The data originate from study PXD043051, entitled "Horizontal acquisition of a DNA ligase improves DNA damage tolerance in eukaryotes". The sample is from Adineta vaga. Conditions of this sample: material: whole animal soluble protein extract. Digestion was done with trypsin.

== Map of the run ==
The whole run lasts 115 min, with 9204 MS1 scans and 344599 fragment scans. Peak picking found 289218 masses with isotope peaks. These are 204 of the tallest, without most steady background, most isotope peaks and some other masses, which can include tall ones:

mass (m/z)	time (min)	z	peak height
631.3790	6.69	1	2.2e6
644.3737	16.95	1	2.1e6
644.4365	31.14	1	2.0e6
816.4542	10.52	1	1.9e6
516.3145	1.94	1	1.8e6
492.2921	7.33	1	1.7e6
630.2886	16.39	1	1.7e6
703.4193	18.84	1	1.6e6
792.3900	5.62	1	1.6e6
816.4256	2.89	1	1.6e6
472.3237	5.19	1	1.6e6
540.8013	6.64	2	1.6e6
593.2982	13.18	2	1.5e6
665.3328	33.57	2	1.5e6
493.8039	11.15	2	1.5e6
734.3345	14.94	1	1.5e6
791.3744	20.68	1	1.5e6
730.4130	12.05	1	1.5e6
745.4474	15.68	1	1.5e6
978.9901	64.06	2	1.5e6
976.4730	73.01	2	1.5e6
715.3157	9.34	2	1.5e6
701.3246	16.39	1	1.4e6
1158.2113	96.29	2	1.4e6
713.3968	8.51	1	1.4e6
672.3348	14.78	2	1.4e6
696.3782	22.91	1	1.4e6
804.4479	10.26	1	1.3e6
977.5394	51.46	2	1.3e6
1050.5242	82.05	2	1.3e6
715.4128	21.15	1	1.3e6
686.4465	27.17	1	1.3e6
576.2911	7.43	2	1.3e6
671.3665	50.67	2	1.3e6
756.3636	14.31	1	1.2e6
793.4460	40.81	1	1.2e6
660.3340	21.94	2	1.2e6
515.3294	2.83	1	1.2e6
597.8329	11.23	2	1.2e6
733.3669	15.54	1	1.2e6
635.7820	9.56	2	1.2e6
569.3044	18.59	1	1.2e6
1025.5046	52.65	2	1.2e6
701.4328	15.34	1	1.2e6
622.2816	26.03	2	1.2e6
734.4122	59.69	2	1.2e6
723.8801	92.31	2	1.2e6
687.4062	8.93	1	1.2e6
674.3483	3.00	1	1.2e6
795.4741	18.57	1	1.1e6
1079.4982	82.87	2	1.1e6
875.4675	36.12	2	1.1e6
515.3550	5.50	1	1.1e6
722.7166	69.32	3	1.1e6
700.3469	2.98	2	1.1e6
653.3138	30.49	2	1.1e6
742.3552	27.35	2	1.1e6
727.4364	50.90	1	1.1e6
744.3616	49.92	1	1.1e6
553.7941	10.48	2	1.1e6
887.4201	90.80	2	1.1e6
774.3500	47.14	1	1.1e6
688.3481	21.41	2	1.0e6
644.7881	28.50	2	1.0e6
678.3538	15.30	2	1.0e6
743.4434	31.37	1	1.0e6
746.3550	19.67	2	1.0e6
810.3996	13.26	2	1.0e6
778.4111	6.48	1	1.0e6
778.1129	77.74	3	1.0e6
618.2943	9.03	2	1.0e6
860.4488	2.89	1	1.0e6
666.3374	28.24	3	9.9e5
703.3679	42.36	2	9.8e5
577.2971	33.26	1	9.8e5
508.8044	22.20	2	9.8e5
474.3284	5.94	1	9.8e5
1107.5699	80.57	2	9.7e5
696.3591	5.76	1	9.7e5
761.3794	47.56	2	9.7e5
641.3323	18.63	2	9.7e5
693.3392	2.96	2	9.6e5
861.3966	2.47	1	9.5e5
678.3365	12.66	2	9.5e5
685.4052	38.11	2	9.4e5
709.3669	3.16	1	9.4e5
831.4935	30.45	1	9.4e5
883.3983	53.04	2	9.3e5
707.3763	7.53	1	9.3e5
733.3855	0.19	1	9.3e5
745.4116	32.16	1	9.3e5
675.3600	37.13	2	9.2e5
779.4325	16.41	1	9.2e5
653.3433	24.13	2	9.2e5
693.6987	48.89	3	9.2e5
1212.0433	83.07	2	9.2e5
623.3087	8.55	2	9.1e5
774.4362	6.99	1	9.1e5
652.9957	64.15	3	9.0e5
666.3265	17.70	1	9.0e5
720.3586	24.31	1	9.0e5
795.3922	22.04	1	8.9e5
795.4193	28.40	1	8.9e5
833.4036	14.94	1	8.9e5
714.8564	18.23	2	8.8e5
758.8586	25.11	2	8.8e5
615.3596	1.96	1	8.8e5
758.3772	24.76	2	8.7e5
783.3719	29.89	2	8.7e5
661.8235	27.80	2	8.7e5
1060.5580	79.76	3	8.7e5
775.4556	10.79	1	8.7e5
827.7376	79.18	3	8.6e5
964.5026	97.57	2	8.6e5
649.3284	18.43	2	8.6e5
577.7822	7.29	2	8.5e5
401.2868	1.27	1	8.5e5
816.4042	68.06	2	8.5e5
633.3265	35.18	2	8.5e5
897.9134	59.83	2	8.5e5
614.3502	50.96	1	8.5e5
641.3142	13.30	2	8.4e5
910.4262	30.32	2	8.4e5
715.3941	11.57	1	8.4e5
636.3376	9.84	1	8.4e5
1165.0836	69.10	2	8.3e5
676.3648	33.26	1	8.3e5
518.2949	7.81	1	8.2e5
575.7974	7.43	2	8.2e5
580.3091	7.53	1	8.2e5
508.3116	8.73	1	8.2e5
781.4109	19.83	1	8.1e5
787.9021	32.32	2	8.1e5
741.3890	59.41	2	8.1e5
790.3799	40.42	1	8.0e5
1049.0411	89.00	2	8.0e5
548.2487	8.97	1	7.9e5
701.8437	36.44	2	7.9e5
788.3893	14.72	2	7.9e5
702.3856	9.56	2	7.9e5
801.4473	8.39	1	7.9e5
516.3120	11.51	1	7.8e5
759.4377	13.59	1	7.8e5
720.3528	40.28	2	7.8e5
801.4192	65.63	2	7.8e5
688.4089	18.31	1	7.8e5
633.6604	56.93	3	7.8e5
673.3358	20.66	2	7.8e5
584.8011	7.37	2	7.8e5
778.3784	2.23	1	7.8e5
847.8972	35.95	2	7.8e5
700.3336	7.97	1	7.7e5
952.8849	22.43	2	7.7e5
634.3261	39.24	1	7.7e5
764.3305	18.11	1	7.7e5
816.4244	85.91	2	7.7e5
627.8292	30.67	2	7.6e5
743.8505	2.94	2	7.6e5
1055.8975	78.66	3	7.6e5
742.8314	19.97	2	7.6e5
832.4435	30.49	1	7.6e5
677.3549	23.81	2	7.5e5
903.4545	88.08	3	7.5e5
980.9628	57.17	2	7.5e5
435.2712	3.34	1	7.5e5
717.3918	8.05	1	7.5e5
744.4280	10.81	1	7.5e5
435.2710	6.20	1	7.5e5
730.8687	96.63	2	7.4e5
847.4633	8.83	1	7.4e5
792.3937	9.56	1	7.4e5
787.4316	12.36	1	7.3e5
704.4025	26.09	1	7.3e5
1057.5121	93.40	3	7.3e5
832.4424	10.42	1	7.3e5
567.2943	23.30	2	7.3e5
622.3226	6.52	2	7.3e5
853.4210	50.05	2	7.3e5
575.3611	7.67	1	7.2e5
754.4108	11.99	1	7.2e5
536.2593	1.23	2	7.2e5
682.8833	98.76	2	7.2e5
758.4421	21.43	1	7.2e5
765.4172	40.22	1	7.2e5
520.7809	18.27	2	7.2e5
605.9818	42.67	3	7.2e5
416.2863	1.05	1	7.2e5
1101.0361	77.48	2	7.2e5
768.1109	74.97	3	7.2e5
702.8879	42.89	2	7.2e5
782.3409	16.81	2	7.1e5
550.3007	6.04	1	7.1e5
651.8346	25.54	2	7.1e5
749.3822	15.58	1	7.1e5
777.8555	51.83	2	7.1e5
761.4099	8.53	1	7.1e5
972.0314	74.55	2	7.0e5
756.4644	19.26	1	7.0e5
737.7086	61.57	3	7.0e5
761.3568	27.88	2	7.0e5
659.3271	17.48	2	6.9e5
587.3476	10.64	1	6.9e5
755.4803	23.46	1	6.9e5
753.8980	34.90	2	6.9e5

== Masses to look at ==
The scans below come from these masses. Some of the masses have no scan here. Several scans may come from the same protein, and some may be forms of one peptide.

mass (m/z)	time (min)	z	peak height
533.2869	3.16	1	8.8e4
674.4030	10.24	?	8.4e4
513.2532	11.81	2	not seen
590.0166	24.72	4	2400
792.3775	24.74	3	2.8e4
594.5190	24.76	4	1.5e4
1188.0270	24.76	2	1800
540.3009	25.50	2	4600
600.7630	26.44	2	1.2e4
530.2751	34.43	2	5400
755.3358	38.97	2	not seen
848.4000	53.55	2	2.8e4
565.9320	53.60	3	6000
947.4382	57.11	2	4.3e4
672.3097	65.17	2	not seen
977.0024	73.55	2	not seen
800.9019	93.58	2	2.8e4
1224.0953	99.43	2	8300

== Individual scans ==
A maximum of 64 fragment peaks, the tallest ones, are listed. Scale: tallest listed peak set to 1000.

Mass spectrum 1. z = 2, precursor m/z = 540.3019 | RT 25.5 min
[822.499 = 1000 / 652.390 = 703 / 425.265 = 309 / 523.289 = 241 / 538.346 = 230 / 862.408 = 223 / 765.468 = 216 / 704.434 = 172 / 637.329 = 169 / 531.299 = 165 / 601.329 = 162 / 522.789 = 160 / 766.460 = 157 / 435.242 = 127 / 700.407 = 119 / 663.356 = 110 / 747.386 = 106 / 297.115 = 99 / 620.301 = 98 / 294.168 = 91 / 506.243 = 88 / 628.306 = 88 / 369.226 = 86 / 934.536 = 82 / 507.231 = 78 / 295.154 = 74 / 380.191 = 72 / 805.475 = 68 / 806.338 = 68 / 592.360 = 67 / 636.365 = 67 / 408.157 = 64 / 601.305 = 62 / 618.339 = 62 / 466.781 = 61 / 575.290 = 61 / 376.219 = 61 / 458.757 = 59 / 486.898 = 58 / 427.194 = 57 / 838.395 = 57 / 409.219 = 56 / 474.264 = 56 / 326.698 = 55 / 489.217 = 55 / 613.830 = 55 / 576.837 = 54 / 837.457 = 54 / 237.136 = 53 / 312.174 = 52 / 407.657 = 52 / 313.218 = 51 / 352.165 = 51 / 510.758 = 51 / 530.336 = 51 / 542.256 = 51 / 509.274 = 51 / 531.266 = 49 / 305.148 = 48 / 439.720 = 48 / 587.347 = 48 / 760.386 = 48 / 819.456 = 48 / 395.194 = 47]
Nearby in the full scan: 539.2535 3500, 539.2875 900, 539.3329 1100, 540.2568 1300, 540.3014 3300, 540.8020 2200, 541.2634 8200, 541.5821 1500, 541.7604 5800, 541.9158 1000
Rank 1: EQGLNIIHR - 0.99
From: CUE domain-containing protein (IZO911_LOCUS13712, A0A818RZ87, Adineta steineri)
Peaks accounted for:
y7 822.499
y5 652.390
y3 425.265
y4 538.346
y6 765.468
b6-H2O 637.329
precursor-H2O++ 531.299
b3-H2O 297.115
y2-H2O 294.168
y2-NH3 295.154
y7-NH3 805.475
y5++ 326.698
y2 312.174
b5 542.256

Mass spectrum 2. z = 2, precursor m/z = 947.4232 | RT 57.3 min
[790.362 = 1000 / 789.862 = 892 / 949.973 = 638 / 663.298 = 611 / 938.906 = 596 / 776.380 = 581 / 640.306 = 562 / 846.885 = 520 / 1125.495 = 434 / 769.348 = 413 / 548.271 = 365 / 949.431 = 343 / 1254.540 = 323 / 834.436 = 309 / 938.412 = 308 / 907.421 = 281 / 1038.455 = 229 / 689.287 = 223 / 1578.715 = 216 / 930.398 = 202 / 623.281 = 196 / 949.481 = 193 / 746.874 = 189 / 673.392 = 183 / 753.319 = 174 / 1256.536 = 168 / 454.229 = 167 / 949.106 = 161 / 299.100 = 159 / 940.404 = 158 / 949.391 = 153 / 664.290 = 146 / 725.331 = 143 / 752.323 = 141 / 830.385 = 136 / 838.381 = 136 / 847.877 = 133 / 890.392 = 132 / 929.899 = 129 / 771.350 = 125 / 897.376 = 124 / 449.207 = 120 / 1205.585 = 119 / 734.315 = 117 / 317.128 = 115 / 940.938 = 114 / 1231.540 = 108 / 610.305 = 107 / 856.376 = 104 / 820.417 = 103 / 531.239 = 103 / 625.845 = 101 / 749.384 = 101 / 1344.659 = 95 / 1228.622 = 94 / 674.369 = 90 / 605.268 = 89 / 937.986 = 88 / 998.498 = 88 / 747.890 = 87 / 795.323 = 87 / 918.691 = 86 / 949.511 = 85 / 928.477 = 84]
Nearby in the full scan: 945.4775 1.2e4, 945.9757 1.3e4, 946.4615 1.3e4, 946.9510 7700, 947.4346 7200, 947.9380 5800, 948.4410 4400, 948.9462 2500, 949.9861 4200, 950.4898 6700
Rank 1: NSNPNLESMMLDTNADK - 0.99
From: phosphoethanolamine N-methyltransferase (XAT740_LOCUS34117, A0A815L1S0, Adineta ricciae)
Peaks accounted for:
y14++ 13C 790.362
y14++ 789.862
y6 663.298
precursor-NH3++ 938.906
y7 776.380
b6 640.306
y15++ 846.885
y10 1125.495
b7 769.348
y5 548.271
y11 1254.540
precursor-H2O++ 938.412
y8 907.421
y9 1038.455
y14 1578.715
b6-NH3 623.281
internal-PNLE 454.229
b3-NH3 299.100
b7-NH3 752.323
b8-H2O 838.381
y16++ 890.392
b11 1231.540
b8 856.376
y5-NH3 531.239

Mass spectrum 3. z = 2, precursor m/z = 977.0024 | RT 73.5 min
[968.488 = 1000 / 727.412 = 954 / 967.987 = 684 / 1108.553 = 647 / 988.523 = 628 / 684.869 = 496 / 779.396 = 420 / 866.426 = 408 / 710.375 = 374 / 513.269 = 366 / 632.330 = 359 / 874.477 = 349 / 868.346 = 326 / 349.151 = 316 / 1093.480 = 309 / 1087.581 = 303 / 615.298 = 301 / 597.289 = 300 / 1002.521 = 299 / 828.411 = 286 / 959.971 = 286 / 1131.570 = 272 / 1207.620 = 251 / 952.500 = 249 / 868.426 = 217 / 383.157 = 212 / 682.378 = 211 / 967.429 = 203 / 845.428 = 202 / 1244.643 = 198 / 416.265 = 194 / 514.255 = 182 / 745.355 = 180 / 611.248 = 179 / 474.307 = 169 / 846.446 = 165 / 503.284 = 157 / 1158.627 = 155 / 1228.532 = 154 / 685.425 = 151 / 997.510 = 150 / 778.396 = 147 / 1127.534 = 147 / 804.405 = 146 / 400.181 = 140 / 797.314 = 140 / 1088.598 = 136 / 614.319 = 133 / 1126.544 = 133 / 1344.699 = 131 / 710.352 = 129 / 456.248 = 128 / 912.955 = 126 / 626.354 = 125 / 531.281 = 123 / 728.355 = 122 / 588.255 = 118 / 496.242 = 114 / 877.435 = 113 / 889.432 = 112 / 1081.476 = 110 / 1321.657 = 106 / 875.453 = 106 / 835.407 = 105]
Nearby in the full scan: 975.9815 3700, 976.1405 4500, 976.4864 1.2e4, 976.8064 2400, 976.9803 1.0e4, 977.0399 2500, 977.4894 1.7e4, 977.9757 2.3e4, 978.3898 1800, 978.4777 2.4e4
Rank 1: QTSTLTNVELSFENEIK - 0.99
From: CUE domain-containing protein (IZO911_LOCUS13712, A0A818RZ87, Adineta steineri)
Peaks accounted for:
precursor-NH3++ 968.488
precursor-H2O++ 967.987
y9 1108.553
y6 779.396
y7 866.426
b5-H2O 513.269
b6 632.330
b10 1087.581
b6-NH3 615.298
b8-NH3 828.411
y10 1207.620
b8 845.428
b5-NH3 514.255
y4 503.284
b4-H2O 400.181
b6-H2O 614.319
internal-NVEL 456.248
y16++ 912.955
b5 531.281
b7-H2O 728.355
b12 1321.657

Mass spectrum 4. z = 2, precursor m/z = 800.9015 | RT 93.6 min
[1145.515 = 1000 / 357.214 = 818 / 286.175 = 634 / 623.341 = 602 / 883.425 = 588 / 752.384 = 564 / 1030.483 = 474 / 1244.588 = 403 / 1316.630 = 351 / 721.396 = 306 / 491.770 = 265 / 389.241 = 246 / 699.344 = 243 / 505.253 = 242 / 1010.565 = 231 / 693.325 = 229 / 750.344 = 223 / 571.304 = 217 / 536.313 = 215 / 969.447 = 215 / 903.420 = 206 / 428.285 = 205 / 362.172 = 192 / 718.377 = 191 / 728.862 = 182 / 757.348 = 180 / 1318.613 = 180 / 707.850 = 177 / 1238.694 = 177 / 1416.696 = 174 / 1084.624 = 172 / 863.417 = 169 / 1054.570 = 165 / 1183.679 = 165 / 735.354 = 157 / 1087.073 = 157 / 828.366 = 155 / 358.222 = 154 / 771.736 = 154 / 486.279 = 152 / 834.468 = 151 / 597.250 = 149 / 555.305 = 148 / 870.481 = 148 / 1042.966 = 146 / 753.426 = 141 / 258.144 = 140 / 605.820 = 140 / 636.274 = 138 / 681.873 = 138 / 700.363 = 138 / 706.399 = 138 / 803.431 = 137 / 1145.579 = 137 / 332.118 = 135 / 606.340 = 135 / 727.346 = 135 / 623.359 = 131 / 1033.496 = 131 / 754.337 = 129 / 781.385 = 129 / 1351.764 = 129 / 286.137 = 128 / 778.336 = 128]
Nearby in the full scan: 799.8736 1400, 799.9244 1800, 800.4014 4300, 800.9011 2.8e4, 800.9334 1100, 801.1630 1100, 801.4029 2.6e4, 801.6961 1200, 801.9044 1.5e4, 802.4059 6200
Rank 1: SVVAVDFMESFLEK - 0.65; else SVVAVDFMESFIEK - 0.30
The I/L forms fit the peaks equally well.
From: phosphoethanolamine N-methyltransferase (XAT740_LOCUS34117, A0A815L1S0, Adineta ricciae)
Peaks accounted for (best match):
y9 1145.515
b4 357.214
b3 286.175
y5 623.341
y7 883.425
y6 752.384
y8 1030.483
y10 1244.588
y3 389.241
y12-NH3++ 699.344
b6 571.304
y4 536.313
internal-VDF 362.172
b7 718.377
y12++ 707.850
y6-NH3 735.354
y2-H2O 258.144
b7-H2O 700.363

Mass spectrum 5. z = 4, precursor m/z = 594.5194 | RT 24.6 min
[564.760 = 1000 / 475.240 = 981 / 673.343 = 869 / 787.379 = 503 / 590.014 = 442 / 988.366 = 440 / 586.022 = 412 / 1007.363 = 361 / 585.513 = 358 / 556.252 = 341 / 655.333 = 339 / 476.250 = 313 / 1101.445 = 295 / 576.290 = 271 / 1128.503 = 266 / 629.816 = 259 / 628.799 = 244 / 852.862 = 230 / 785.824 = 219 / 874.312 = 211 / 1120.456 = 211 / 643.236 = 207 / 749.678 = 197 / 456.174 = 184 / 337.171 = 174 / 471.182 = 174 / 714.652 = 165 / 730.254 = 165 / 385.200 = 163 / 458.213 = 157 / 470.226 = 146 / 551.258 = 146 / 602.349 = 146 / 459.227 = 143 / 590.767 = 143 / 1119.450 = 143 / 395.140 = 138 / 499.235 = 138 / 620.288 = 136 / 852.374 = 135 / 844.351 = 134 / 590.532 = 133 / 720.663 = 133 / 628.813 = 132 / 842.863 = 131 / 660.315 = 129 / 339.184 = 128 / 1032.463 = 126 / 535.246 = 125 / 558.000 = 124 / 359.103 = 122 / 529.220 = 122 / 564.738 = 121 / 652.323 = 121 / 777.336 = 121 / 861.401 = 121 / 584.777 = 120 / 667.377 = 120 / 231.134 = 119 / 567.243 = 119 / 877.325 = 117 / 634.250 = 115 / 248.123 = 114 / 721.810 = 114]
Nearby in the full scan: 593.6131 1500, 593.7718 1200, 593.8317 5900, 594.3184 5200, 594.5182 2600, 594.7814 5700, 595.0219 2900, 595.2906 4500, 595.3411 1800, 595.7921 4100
Rank 1: ESC[Carbamidomethyl]FHSSGNIKPDENPTHYR - 0.90
From: phosphoethanolamine N-methyltransferase (XAT740_LOCUS34117, A0A815L1S0, Adineta ricciae)
Peaks accounted for:
y9++ 564.760
y3 475.240
y5 673.343
y6 787.379
precursor-H2O++++ 590.014
b9-H2O 988.366
y9-NH3++ 556.252
y5-H2O 655.333
b10-H2O 1101.445
y4 576.290
y9 1128.503
y10++ 628.799
b14-H2O++ 785.824
b8-H2O 874.312
b5-H2O 643.236
internal-PDEN 456.174
y5++ 337.171
b6-H2O 730.254
y3-NH3 458.213
internal-KPDE 470.226
b10 1119.450
internal-SC[Carbamidomethyl]F 395.140
y10-NH3++ 620.288
b15-H2O++ 842.863
b3-H2O 359.103
b13-NH3++ 721.810

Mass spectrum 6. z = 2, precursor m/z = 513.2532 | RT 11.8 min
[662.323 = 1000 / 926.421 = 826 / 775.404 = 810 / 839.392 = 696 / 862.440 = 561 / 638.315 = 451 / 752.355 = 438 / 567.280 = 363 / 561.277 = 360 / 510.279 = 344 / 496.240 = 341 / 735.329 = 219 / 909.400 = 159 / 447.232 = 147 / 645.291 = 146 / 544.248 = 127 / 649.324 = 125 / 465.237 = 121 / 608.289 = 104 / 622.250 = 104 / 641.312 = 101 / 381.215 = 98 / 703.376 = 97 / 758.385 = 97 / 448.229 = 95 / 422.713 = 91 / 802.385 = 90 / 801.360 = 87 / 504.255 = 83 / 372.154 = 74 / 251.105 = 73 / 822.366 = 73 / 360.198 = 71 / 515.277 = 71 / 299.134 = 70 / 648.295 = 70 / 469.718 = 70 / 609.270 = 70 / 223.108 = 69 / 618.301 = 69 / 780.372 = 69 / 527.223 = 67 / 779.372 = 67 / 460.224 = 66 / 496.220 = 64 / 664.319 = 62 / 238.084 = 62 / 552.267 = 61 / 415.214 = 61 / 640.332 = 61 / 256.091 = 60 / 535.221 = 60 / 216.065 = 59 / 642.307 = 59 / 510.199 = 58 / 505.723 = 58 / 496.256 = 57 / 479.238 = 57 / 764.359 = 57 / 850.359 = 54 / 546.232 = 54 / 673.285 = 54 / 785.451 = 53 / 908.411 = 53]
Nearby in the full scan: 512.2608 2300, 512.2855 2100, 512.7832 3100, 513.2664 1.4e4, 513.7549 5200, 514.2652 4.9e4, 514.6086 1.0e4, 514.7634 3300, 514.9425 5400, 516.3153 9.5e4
Rank 1: YSLTNSGQR - 0.95
From: phosphoethanolamine N-methyltransferase (XAT740_LOCUS34117, A0A815L1S0, Adineta ricciae)
Peaks accounted for:
y6 662.323
y7 775.404
y8 862.440
y5 561.277
y4 447.232
y6-NH3 645.291
y5-NH3 544.248
b4 465.237
y7-NH3 758.385
y8-H2O++ 422.713
precursor-H2O++ 504.255
b2 251.105
y3 360.198
b6-H2O 648.295
a2 223.108

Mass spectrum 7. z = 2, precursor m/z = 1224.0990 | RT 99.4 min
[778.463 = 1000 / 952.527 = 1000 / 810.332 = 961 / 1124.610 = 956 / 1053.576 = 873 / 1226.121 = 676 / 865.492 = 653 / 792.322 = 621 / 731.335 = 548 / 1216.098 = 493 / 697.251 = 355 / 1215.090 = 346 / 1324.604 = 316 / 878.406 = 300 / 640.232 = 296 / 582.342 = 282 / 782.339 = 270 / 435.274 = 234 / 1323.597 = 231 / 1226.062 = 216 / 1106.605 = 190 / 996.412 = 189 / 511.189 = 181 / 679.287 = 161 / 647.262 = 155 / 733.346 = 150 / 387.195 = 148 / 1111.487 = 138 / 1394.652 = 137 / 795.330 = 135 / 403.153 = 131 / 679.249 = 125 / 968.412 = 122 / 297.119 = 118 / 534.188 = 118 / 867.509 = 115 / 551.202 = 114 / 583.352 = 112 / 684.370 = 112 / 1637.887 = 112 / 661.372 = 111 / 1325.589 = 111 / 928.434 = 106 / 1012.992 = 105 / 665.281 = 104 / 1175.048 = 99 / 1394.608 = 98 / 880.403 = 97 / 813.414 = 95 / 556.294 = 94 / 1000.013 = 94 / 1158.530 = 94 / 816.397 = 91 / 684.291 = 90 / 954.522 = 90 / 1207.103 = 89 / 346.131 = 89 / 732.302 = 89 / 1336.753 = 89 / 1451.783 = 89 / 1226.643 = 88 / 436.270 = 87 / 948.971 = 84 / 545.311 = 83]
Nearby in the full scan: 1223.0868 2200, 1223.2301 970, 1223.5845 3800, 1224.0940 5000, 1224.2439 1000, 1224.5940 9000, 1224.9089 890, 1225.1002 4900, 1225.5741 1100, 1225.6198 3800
Rank 1: MYTDEGIWDLVATSSPVFFIR - 0.99
From: Catalase core domain-containing protein (EDS130_LOCUS40037, A0A815Q6Y5, Adineta ricciae)
Peaks accounted for:
y6 778.463
y8 952.527
b7 810.332
y10 1124.610
y9 1053.576
y7 865.492
b7-H2O 792.322
b6 697.251
precursor-H2O++ 1215.090
b11 13C 1324.604
b5 640.232
y4 582.342
a7 782.339
y3 435.274
b11 1323.597
y10-H2O 1106.605
b8 996.412
b4 511.189
b6-H2O 679.249
y14 1637.887
b12 1394.608
y12 1336.753
y13 1451.783

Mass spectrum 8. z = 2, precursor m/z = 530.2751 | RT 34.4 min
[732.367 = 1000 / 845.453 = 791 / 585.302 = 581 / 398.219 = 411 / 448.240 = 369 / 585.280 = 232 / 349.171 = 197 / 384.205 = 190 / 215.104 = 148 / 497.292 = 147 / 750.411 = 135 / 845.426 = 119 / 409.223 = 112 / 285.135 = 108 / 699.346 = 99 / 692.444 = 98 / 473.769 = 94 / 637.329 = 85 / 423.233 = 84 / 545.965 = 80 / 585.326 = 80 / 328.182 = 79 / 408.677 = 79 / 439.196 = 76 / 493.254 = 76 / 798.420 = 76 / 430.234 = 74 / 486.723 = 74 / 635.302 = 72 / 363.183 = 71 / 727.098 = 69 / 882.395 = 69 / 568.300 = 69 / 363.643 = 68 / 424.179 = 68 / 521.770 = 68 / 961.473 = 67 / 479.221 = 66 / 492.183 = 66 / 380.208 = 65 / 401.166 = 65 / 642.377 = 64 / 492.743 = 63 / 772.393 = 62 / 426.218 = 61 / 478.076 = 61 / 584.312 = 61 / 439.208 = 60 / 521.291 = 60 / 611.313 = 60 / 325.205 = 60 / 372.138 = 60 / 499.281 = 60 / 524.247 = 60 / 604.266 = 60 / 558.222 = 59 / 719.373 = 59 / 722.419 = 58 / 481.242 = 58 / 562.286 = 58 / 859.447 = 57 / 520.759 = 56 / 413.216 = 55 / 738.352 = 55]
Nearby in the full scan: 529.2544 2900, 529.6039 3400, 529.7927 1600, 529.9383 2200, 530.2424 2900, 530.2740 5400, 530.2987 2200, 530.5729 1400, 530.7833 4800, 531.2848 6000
Rank 1: DVIFHVSDK - 0.99
From: phosphoethanolamine N-methyltransferase (XAT740_LOCUS34117, A0A815L1S0, Adineta ricciae)
Peaks accounted for:
y6 732.367
y7 845.453
y5 585.302
internal-IFH 398.219
y4 448.240
y3 349.171
internal-FHV 384.205
b2 215.104
internal-VIFH 497.292
internal-FH 285.135
y7++ 423.233
b3 328.182
internal-HVSD 439.196
b7 798.420
y4-H2O 430.234
precursor-NH3++ 521.770

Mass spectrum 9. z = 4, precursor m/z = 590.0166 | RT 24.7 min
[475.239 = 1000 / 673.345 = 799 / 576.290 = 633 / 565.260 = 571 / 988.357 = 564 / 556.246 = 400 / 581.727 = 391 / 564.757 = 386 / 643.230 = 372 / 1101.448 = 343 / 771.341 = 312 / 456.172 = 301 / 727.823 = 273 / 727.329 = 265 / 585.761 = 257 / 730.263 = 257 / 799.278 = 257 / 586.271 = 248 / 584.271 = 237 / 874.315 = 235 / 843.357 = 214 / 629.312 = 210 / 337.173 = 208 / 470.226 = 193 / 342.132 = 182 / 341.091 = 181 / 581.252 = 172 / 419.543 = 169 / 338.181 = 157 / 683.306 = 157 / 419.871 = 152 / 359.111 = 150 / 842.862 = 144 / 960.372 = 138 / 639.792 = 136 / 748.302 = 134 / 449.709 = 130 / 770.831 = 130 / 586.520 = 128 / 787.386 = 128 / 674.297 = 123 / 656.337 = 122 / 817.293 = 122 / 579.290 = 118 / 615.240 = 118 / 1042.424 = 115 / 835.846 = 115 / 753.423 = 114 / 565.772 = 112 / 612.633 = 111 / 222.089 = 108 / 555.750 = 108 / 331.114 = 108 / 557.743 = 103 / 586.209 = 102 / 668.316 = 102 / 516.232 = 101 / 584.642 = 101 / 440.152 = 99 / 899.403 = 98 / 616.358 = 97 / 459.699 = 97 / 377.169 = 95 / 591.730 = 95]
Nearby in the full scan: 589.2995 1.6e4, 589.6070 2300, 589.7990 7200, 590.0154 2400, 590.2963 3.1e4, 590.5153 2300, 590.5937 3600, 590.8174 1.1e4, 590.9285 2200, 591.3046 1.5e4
Rank 1: ES[Dehydrated]C[Carbamidomethyl]FHSSGNIKPDENPTHYR - 0.40; else E[Dehydrated]SC[Carbamidomethyl]FHSSGNIKPDENPTHYR - 0.25; else ESC[Carbamidomethyl]FHSS[Dehydrated]GNIKPDENPTHYR - 0.10; else ESC[Carbamidomethyl]FHS[Dehydrated]SGNIKPDENPTHYR - 0.10
Same sequence; the site is what is uncertain.
From: phosphoethanolamine N-methyltransferase (XAT740_LOCUS34117, A0A815L1S0, Adineta ricciae)
Peaks accounted for (best match):
y3 475.239
y5 673.345
y4 576.290
b9 988.357
y9-NH3++ 556.246
y9++ 564.757
b5 643.230
b10 1101.448
internal-PDEN 456.172
precursor-NH3++++ 585.761
b6 730.263
b7-H2O 799.278
b8 874.315
b15++ 13C 843.357
y5++ 337.173
internal-KPDE 470.226
internal-PDE 342.132
b3-H2O 341.091
y10+++ 419.543
y2 338.181
b15++ 842.862
y7-H2O++ 449.709
y6 787.386
b7 817.293
y9-H2O++ 555.750
y8++ 516.232
y7-NH3 899.403

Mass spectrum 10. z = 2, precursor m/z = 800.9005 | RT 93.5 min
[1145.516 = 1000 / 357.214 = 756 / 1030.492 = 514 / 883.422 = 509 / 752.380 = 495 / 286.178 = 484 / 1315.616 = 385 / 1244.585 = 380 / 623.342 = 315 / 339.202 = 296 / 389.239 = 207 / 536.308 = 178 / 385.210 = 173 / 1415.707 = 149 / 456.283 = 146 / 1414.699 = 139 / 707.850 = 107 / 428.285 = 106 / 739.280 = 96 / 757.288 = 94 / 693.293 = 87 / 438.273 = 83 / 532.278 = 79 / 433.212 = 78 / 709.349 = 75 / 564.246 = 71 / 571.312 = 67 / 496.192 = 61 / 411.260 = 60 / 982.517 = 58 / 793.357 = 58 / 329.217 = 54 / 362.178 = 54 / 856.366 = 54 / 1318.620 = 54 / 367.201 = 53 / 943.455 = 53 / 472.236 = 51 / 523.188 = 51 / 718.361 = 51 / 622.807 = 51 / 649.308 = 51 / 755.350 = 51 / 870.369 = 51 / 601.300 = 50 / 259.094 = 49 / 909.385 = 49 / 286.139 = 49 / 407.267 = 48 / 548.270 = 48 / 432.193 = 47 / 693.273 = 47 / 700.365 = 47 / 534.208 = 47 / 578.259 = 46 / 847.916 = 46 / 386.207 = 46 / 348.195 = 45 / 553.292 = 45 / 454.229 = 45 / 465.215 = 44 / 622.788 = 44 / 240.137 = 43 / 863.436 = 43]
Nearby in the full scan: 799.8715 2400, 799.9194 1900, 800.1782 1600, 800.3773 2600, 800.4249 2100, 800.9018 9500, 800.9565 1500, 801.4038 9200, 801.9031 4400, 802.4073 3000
Rank 1: SVVAVDFMESFLEK - 0.65; else SVVAVDFMESFIEK - 0.30
The I/L forms fit the peaks equally well.
From: phosphoethanolamine N-methyltransferase (XAT740_LOCUS34117, A0A815L1S0, Adineta ricciae)
Peaks accounted for (best match):
y9 1145.516
b4 357.214
y8 1030.492
y7 883.422
y6 752.380
b3 286.178
y11 1315.616
y10 1244.585
y5 623.342
b4-H2O 339.202
y3 389.239
y4 536.308
internal-VAVD 385.210
y12 13C 1415.707
b5 456.283
y12 1414.699
y12++ 707.850
a5 428.285
b5-H2O 438.273
y7-H2O++ 433.212
b6 571.312
a4 329.217
internal-DFME 523.188
y11-H2O++ 649.308
internal-AVD 286.139
b7-H2O 700.365
internal-SFL 348.195
b6-H2O 553.292
y10++ 622.788

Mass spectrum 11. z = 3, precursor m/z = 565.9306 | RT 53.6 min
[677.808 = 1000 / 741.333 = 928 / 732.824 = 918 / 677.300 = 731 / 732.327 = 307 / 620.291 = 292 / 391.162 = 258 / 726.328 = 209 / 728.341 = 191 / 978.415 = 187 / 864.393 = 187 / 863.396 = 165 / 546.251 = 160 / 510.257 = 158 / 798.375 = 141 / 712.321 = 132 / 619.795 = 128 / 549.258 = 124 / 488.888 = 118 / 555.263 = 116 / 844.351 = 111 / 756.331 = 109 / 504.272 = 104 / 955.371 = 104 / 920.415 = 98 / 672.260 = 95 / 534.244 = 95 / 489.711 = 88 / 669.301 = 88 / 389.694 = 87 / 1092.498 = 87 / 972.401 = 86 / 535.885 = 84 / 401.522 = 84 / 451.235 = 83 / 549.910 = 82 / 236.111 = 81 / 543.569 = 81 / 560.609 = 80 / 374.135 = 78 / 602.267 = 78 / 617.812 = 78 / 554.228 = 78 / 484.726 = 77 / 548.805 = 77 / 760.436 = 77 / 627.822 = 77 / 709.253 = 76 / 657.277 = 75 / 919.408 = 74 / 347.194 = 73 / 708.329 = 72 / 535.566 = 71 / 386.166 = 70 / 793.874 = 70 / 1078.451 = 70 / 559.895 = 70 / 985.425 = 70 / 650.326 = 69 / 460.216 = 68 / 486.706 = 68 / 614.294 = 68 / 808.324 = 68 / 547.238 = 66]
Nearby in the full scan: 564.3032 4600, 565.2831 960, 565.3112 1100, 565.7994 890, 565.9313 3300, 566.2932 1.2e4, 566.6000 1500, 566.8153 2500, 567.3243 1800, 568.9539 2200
Rank 1: TLQDFLDHSEYAEK - 0.99
From: phosphoethanolamine N-methyltransferase (XAT740_LOCUS34117, A0A815L1S0, Adineta ricciae)
Peaks accounted for:
y11++ 13C 677.808
y12++ 741.333
y12-NH3++ 732.824
y11++ 677.300
y12-H2O++ 732.327
internal-QDF 391.162
y6 726.328
y8 978.415
y7 863.396
y9++ 546.251
y4 510.257
y10++ 619.795
y8++ 489.711
y3 347.194
y6-H2O 708.329

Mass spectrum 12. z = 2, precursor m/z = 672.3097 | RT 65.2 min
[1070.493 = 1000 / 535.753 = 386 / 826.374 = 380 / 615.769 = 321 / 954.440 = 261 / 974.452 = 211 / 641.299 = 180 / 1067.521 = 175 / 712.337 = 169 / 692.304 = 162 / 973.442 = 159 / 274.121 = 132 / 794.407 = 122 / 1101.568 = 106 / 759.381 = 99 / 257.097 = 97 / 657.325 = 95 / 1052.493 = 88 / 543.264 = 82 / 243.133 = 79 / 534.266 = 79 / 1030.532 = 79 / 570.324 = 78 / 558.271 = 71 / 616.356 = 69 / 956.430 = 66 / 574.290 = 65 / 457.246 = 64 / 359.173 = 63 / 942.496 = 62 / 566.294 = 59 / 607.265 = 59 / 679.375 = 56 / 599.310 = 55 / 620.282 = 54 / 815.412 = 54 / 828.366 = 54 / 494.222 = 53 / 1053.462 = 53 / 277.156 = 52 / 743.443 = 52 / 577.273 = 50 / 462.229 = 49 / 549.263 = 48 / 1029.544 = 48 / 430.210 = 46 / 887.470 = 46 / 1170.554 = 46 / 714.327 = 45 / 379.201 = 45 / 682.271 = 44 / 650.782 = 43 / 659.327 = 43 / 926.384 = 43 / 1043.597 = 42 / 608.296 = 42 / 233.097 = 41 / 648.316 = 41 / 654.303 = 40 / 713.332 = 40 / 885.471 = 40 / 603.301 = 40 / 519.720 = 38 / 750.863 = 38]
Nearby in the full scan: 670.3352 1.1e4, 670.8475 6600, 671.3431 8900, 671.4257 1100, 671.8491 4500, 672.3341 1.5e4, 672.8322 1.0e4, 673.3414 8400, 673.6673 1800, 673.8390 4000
Rank 1: LC[Carbamidomethyl]PFNAFDMTK - 0.99
From: Catalase core domain-containing protein (EDS130_LOCUS40037, A0A815Q6Y5, Adineta ricciae)
Peaks accounted for:
y9 1070.493
y9++ 535.753
y7 826.374
y10++ 615.769
y5 641.299
y6 712.337
internal-PFNAFD 692.304
y8 973.442
b2 274.121
y9-H2O 1052.493
y8-NH3 956.430
internal-PFN 359.173
y10-NH3++ 607.265
y4 494.222
y9-NH3 1053.462
internal-PFNAF 577.273
internal-PFNA 430.210
y3 379.201
internal-MT 233.097

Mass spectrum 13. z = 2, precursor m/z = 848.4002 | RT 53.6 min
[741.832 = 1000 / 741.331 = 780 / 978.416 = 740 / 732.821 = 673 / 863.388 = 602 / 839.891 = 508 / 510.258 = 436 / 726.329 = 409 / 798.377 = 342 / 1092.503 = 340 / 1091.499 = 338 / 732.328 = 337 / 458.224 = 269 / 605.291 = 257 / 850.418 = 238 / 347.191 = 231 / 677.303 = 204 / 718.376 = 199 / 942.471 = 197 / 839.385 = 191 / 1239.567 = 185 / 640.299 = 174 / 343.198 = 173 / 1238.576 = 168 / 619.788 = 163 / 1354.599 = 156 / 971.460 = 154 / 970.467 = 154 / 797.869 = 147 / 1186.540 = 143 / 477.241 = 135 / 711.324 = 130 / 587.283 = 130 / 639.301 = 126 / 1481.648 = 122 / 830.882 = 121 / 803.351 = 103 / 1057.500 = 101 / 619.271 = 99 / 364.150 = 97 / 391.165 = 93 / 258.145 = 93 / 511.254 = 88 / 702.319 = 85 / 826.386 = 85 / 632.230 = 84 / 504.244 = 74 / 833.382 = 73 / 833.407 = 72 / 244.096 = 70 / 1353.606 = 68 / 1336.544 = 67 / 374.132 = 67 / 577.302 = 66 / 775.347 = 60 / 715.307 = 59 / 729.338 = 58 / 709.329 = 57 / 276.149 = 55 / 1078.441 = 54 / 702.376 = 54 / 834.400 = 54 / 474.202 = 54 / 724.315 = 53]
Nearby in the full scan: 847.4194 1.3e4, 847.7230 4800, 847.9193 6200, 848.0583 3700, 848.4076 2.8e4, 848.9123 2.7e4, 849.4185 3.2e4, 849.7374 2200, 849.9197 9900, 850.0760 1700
The same neutral mass as scan 11, in a different charge state and at about the same time. Recurring here: scan 11's y3, y4, y6, y7, y8, y10++, y11++ and y12++.
Rank 1: TLQDFLDHSEYAEK - 0.99
From: phosphoethanolamine N-methyltransferase (XAT740_LOCUS34117, A0A815L1S0, Adineta ricciae)
Peaks accounted for:
y12++ 13C 741.832
y12++ 741.331
y8 978.416
y12-NH3++ 732.821
y7 863.388
precursor-NH3++ 839.891
y4 510.258
y6 726.329
y9 13C 1092.503
y9 1091.499
y12-H2O++ 732.328
b4 458.224
b5 605.291
y3 347.191
y11++ 677.303
b6 718.376
a8 942.471
precursor-H2O++ 839.385
b3 343.198
y10 1238.576
y10++ 619.788
b8 970.467
y13++ 797.869
b10 1186.540
b5-H2O 587.283
y5 639.301
y12 1481.648
b9 1057.500
internal-EYA 364.150
y2-H2O 258.145
b12-NH3++ 702.319
internal-LQDF 504.244
b7 833.407
y11 1353.606
a5 577.302
b13++ 775.347

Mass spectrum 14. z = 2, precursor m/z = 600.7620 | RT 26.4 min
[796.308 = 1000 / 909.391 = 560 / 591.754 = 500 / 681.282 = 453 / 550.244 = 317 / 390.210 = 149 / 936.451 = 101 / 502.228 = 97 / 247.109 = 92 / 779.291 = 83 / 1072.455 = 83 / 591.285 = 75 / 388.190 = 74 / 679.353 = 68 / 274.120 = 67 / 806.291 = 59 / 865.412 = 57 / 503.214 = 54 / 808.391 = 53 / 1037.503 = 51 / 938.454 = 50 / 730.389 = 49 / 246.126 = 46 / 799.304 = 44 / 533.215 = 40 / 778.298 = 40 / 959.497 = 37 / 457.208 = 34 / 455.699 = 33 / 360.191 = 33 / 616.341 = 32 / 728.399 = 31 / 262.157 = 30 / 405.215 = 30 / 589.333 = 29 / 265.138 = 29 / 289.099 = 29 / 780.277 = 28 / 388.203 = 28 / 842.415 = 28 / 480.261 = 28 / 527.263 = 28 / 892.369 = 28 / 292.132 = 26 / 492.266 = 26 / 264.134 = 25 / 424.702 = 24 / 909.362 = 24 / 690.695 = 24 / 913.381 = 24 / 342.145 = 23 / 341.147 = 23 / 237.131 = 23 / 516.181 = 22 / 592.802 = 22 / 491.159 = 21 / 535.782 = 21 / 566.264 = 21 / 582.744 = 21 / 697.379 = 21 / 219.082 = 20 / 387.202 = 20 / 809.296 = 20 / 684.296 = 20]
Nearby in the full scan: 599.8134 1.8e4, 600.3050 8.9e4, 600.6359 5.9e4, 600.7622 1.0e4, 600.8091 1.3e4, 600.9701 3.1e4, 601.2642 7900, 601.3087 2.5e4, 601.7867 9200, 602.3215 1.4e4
Rank 1: QYIDMC[Carbamidomethyl]QSR - 0.99
From: phosphoethanolamine N-methyltransferase (XAT740_LOCUS34117, A0A815L1S0, Adineta ricciae)
Peaks accounted for:
y6 796.308
y7 909.391
precursor-H2O++ 591.754
y5 681.282
y4 550.244
y3 390.210
b4-H2O 502.228
y6-NH3 779.291
y8 1072.455
b3-NH3 388.190
b2-H2O 274.120
b4-NH3 503.214
y4-NH3 533.215
y6-H2O 778.298
b3 405.215
internal-C[Carbamidomethyl]Q 289.099
y7-NH3 892.369
b2 292.132
a2 264.134
y5++ 341.147
b3-H2O 387.202

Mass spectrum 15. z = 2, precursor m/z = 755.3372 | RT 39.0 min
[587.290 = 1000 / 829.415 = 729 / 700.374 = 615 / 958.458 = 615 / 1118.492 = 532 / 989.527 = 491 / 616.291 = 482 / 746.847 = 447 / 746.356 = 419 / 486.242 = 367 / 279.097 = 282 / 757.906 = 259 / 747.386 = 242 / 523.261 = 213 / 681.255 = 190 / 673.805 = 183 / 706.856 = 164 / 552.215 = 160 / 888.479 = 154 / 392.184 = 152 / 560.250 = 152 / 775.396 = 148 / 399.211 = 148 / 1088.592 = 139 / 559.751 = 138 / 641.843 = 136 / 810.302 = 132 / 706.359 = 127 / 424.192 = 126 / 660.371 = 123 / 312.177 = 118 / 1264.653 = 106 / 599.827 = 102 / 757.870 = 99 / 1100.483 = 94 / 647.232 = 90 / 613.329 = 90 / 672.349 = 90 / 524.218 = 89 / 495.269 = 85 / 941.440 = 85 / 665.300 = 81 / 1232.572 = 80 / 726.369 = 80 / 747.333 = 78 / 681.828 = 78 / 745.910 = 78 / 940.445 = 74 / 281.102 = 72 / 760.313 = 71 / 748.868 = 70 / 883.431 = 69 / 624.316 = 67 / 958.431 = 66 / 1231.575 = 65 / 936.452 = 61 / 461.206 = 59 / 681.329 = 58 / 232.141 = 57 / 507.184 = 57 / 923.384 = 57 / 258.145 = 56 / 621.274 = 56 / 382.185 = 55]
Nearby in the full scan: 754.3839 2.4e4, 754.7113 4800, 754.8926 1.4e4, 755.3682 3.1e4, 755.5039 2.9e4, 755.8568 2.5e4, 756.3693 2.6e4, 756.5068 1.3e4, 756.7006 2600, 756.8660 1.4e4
Rank 1: YDLC[Carbamidomethyl]EELTSSHR - 0.99
From: CUE domain-containing protein (IZO911_LOCUS13712, A0A818RZ87, Adineta steineri)
Peaks accounted for:
y5 587.290
y7 829.415
y6 700.374
y8 958.458
y9 1118.492
y10++ 616.291
y4 486.242
b2 279.097
b5 681.255
y11++ 673.805
b4 552.215
b3 392.184
y9++ 13C 560.250
y3 399.211
y9++ 559.751
b6 810.302
y2 312.177
y9-H2O 1100.483
a4 524.218
y8-NH3 941.440
y10 13C 1232.572
y8-H2O 940.445
y10 1231.575
b7 923.384
y3-NH3 382.185

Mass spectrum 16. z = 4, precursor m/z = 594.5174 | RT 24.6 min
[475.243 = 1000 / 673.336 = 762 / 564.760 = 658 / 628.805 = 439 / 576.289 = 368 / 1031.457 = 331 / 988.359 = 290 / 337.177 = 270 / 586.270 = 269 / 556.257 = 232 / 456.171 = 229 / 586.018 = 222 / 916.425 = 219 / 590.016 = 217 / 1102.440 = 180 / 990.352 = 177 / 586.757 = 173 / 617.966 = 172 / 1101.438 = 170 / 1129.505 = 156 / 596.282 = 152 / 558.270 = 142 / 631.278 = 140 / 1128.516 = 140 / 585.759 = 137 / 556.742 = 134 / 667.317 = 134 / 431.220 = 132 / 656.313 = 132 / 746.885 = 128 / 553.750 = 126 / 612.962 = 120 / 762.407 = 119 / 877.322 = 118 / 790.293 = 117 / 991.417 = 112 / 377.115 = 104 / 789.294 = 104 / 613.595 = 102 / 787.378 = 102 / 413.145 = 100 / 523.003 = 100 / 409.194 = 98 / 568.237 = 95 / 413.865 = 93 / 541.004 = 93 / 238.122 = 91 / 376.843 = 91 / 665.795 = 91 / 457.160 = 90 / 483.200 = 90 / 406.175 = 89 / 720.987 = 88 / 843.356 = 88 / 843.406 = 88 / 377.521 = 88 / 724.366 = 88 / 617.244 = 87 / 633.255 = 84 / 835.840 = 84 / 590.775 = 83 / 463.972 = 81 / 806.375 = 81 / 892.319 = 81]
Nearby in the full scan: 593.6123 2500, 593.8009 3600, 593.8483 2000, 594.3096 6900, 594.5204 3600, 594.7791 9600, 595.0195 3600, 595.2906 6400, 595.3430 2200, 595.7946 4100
Same precursor as scan 5 and at about the same time. Recurring here: scan 5's y3, y4, y5, y5++, y6, y9, y9++ and y10++.
Rank 1: ESC[Carbamidomethyl]FHSSGNIKPDENPTHYR - 0.99
From: phosphoethanolamine N-methyltransferase (XAT740_LOCUS34117, A0A815L1S0, Adineta ricciae)
Peaks accounted for:
y3 475.243
y5 673.336
y9++ 564.760
y10++ 628.805
y4 576.289
y8 1031.457
b9-H2O 988.359
y5++ 337.177
internal-PDEN 456.171
y7 916.425
precursor-H2O++++ 590.016
b10-NH3 1102.440
y16+++ 617.966
b10-H2O 1101.438
y4-H2O 558.270
y9 1128.516
y5-NH3 656.313
b3 377.115
y6 787.378
b15+++ 568.237
y3++ 238.122
y9+++ 376.843
b15-NH3++ 843.356
b8 892.319

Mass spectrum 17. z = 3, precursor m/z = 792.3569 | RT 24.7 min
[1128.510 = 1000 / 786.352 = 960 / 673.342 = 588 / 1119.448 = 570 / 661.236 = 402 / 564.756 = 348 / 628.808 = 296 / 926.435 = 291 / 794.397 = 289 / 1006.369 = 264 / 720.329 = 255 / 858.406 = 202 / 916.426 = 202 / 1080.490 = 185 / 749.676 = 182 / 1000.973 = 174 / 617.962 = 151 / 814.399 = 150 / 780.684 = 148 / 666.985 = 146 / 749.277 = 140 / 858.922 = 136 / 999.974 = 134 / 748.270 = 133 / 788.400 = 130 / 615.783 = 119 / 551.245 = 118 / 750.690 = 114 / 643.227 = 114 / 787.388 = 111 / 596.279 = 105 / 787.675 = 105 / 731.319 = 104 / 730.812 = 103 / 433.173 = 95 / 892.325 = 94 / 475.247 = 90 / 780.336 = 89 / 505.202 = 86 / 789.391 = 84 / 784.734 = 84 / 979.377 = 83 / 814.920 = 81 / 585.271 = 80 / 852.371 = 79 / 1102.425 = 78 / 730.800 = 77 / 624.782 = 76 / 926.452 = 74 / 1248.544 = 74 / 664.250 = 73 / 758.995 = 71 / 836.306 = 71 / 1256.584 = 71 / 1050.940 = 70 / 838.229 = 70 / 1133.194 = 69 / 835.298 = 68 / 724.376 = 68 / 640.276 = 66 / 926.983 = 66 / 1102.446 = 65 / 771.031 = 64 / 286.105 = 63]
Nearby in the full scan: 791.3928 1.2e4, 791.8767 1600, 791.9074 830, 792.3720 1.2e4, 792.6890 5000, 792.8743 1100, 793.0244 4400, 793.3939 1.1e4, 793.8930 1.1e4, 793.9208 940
The same neutral mass as scan 5, in a different charge state and at about the same time. Recurring here: that scan's b10, y3, y5, y6, y9, y9++ and y10++.
Rank 1: ESC[Carbamidomethyl]FHSSGNIKPDENPTHYR - 0.99
From: phosphoethanolamine N-methyltransferase (XAT740_LOCUS34117, A0A815L1S0, Adineta ricciae)
Peaks accounted for:
y9 1128.510
precursor-H2O+++ 786.352
y5 673.342
b10 1119.448
b5 661.236
y9++ 564.756
y10++ 628.808
y16++ 926.435
b9 1006.369
y18+++ 720.329
y7 916.426
y14++ 814.399
y17+++ 666.985
y17++ 999.974
b6 748.270
b5-H2O 643.227
y6 787.388
b8 892.325
y3 475.247
b10-NH3 1102.425
b7 13C 836.306
y10 1256.584
b7 835.298

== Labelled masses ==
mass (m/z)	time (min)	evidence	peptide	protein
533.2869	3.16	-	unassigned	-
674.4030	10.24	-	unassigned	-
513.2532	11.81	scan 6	YSLTNSGQR	phosphoethanolamine N-methyltransferase (A0A815L1S0)
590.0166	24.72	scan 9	ES[Dehydrated]C[Carbamidomethyl]FHSSGNIKPDENPTHYR (site uncertain)	phosphoethanolamine N-methyltransferase (A0A815L1S0)
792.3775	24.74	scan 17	ESC[Carbamidomethyl]FHSSGNIKPDENPTHYR	phosphoethanolamine N-methyltransferase (A0A815L1S0)
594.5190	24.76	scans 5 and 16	ESC[Carbamidomethyl]FHSSGNIKPDENPTHYR	phosphoethanolamine N-methyltransferase (A0A815L1S0)
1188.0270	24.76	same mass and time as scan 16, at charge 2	ESC[Carbamidomethyl]FHSSGNIKPDENPTHYR	phosphoethanolamine N-methyltransferase (A0A815L1S0)
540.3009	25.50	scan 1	EQGLNIIHR	CUE domain-containing protein (A0A818RZ87)
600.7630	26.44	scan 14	QYIDMC[Carbamidomethyl]QSR	phosphoethanolamine N-methyltransferase (A0A815L1S0)
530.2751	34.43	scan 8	DVIFHVSDK	phosphoethanolamine N-methyltransferase (A0A815L1S0)
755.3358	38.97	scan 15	YDLC[Carbamidomethyl]EELTSSHR	CUE domain-containing protein (A0A818RZ87)
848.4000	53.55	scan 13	TLQDFLDHSEYAEK	phosphoethanolamine N-methyltransferase (A0A815L1S0)
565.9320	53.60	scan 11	TLQDFLDHSEYAEK	phosphoethanolamine N-methyltransferase (A0A815L1S0)
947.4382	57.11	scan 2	NSNPNLESMMLDTNADK	phosphoethanolamine N-methyltransferase (A0A815L1S0)
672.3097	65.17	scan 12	LC[Carbamidomethyl]PFNAFDMTK	Catalase core domain-containing protein (A0A815Q6Y5)
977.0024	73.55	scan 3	QTSTLTNVELSFENEIK	CUE domain-containing protein (A0A818RZ87)
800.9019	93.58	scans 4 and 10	SVVAVDFMESFLEK (I or L uncertain)	phosphoethanolamine N-methyltransferase (A0A815L1S0)
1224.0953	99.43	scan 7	MYTDEGIWDLVATSSPVFFIR	Catalase core domain-containing protein (A0A815Q6Y5)

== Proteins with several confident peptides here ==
- Scans 1, 3 and 15: 3 peptides of CUE domain-containing protein (IZO911_LOCUS13712, A0A818RZ87, Adineta steineri). These scans cover residues 275-291, 324-332 and 371-382 of its 584 residues.
- Scans 2, 4, 5, 6, 8, 9, 10, 11, 13, 14, 16 and 17: 7 peptides of phosphoethanolamine N-methyltransferase (XAT740_LOCUS34117, A0A815L1S0, Adineta ricciae). These scans cover residues 40-56, 97-110, 176-195, 199-207, 255-268, 377-385 and 494-502 of its 524 residues.
- Scans 7 and 12: 2 peptides of Catalase core domain-containing protein (EDS130_LOCUS40037, A0A815Q6Y5, Adineta ricciae). These scans cover residues 72-92 and 227-237 of its 334 residues.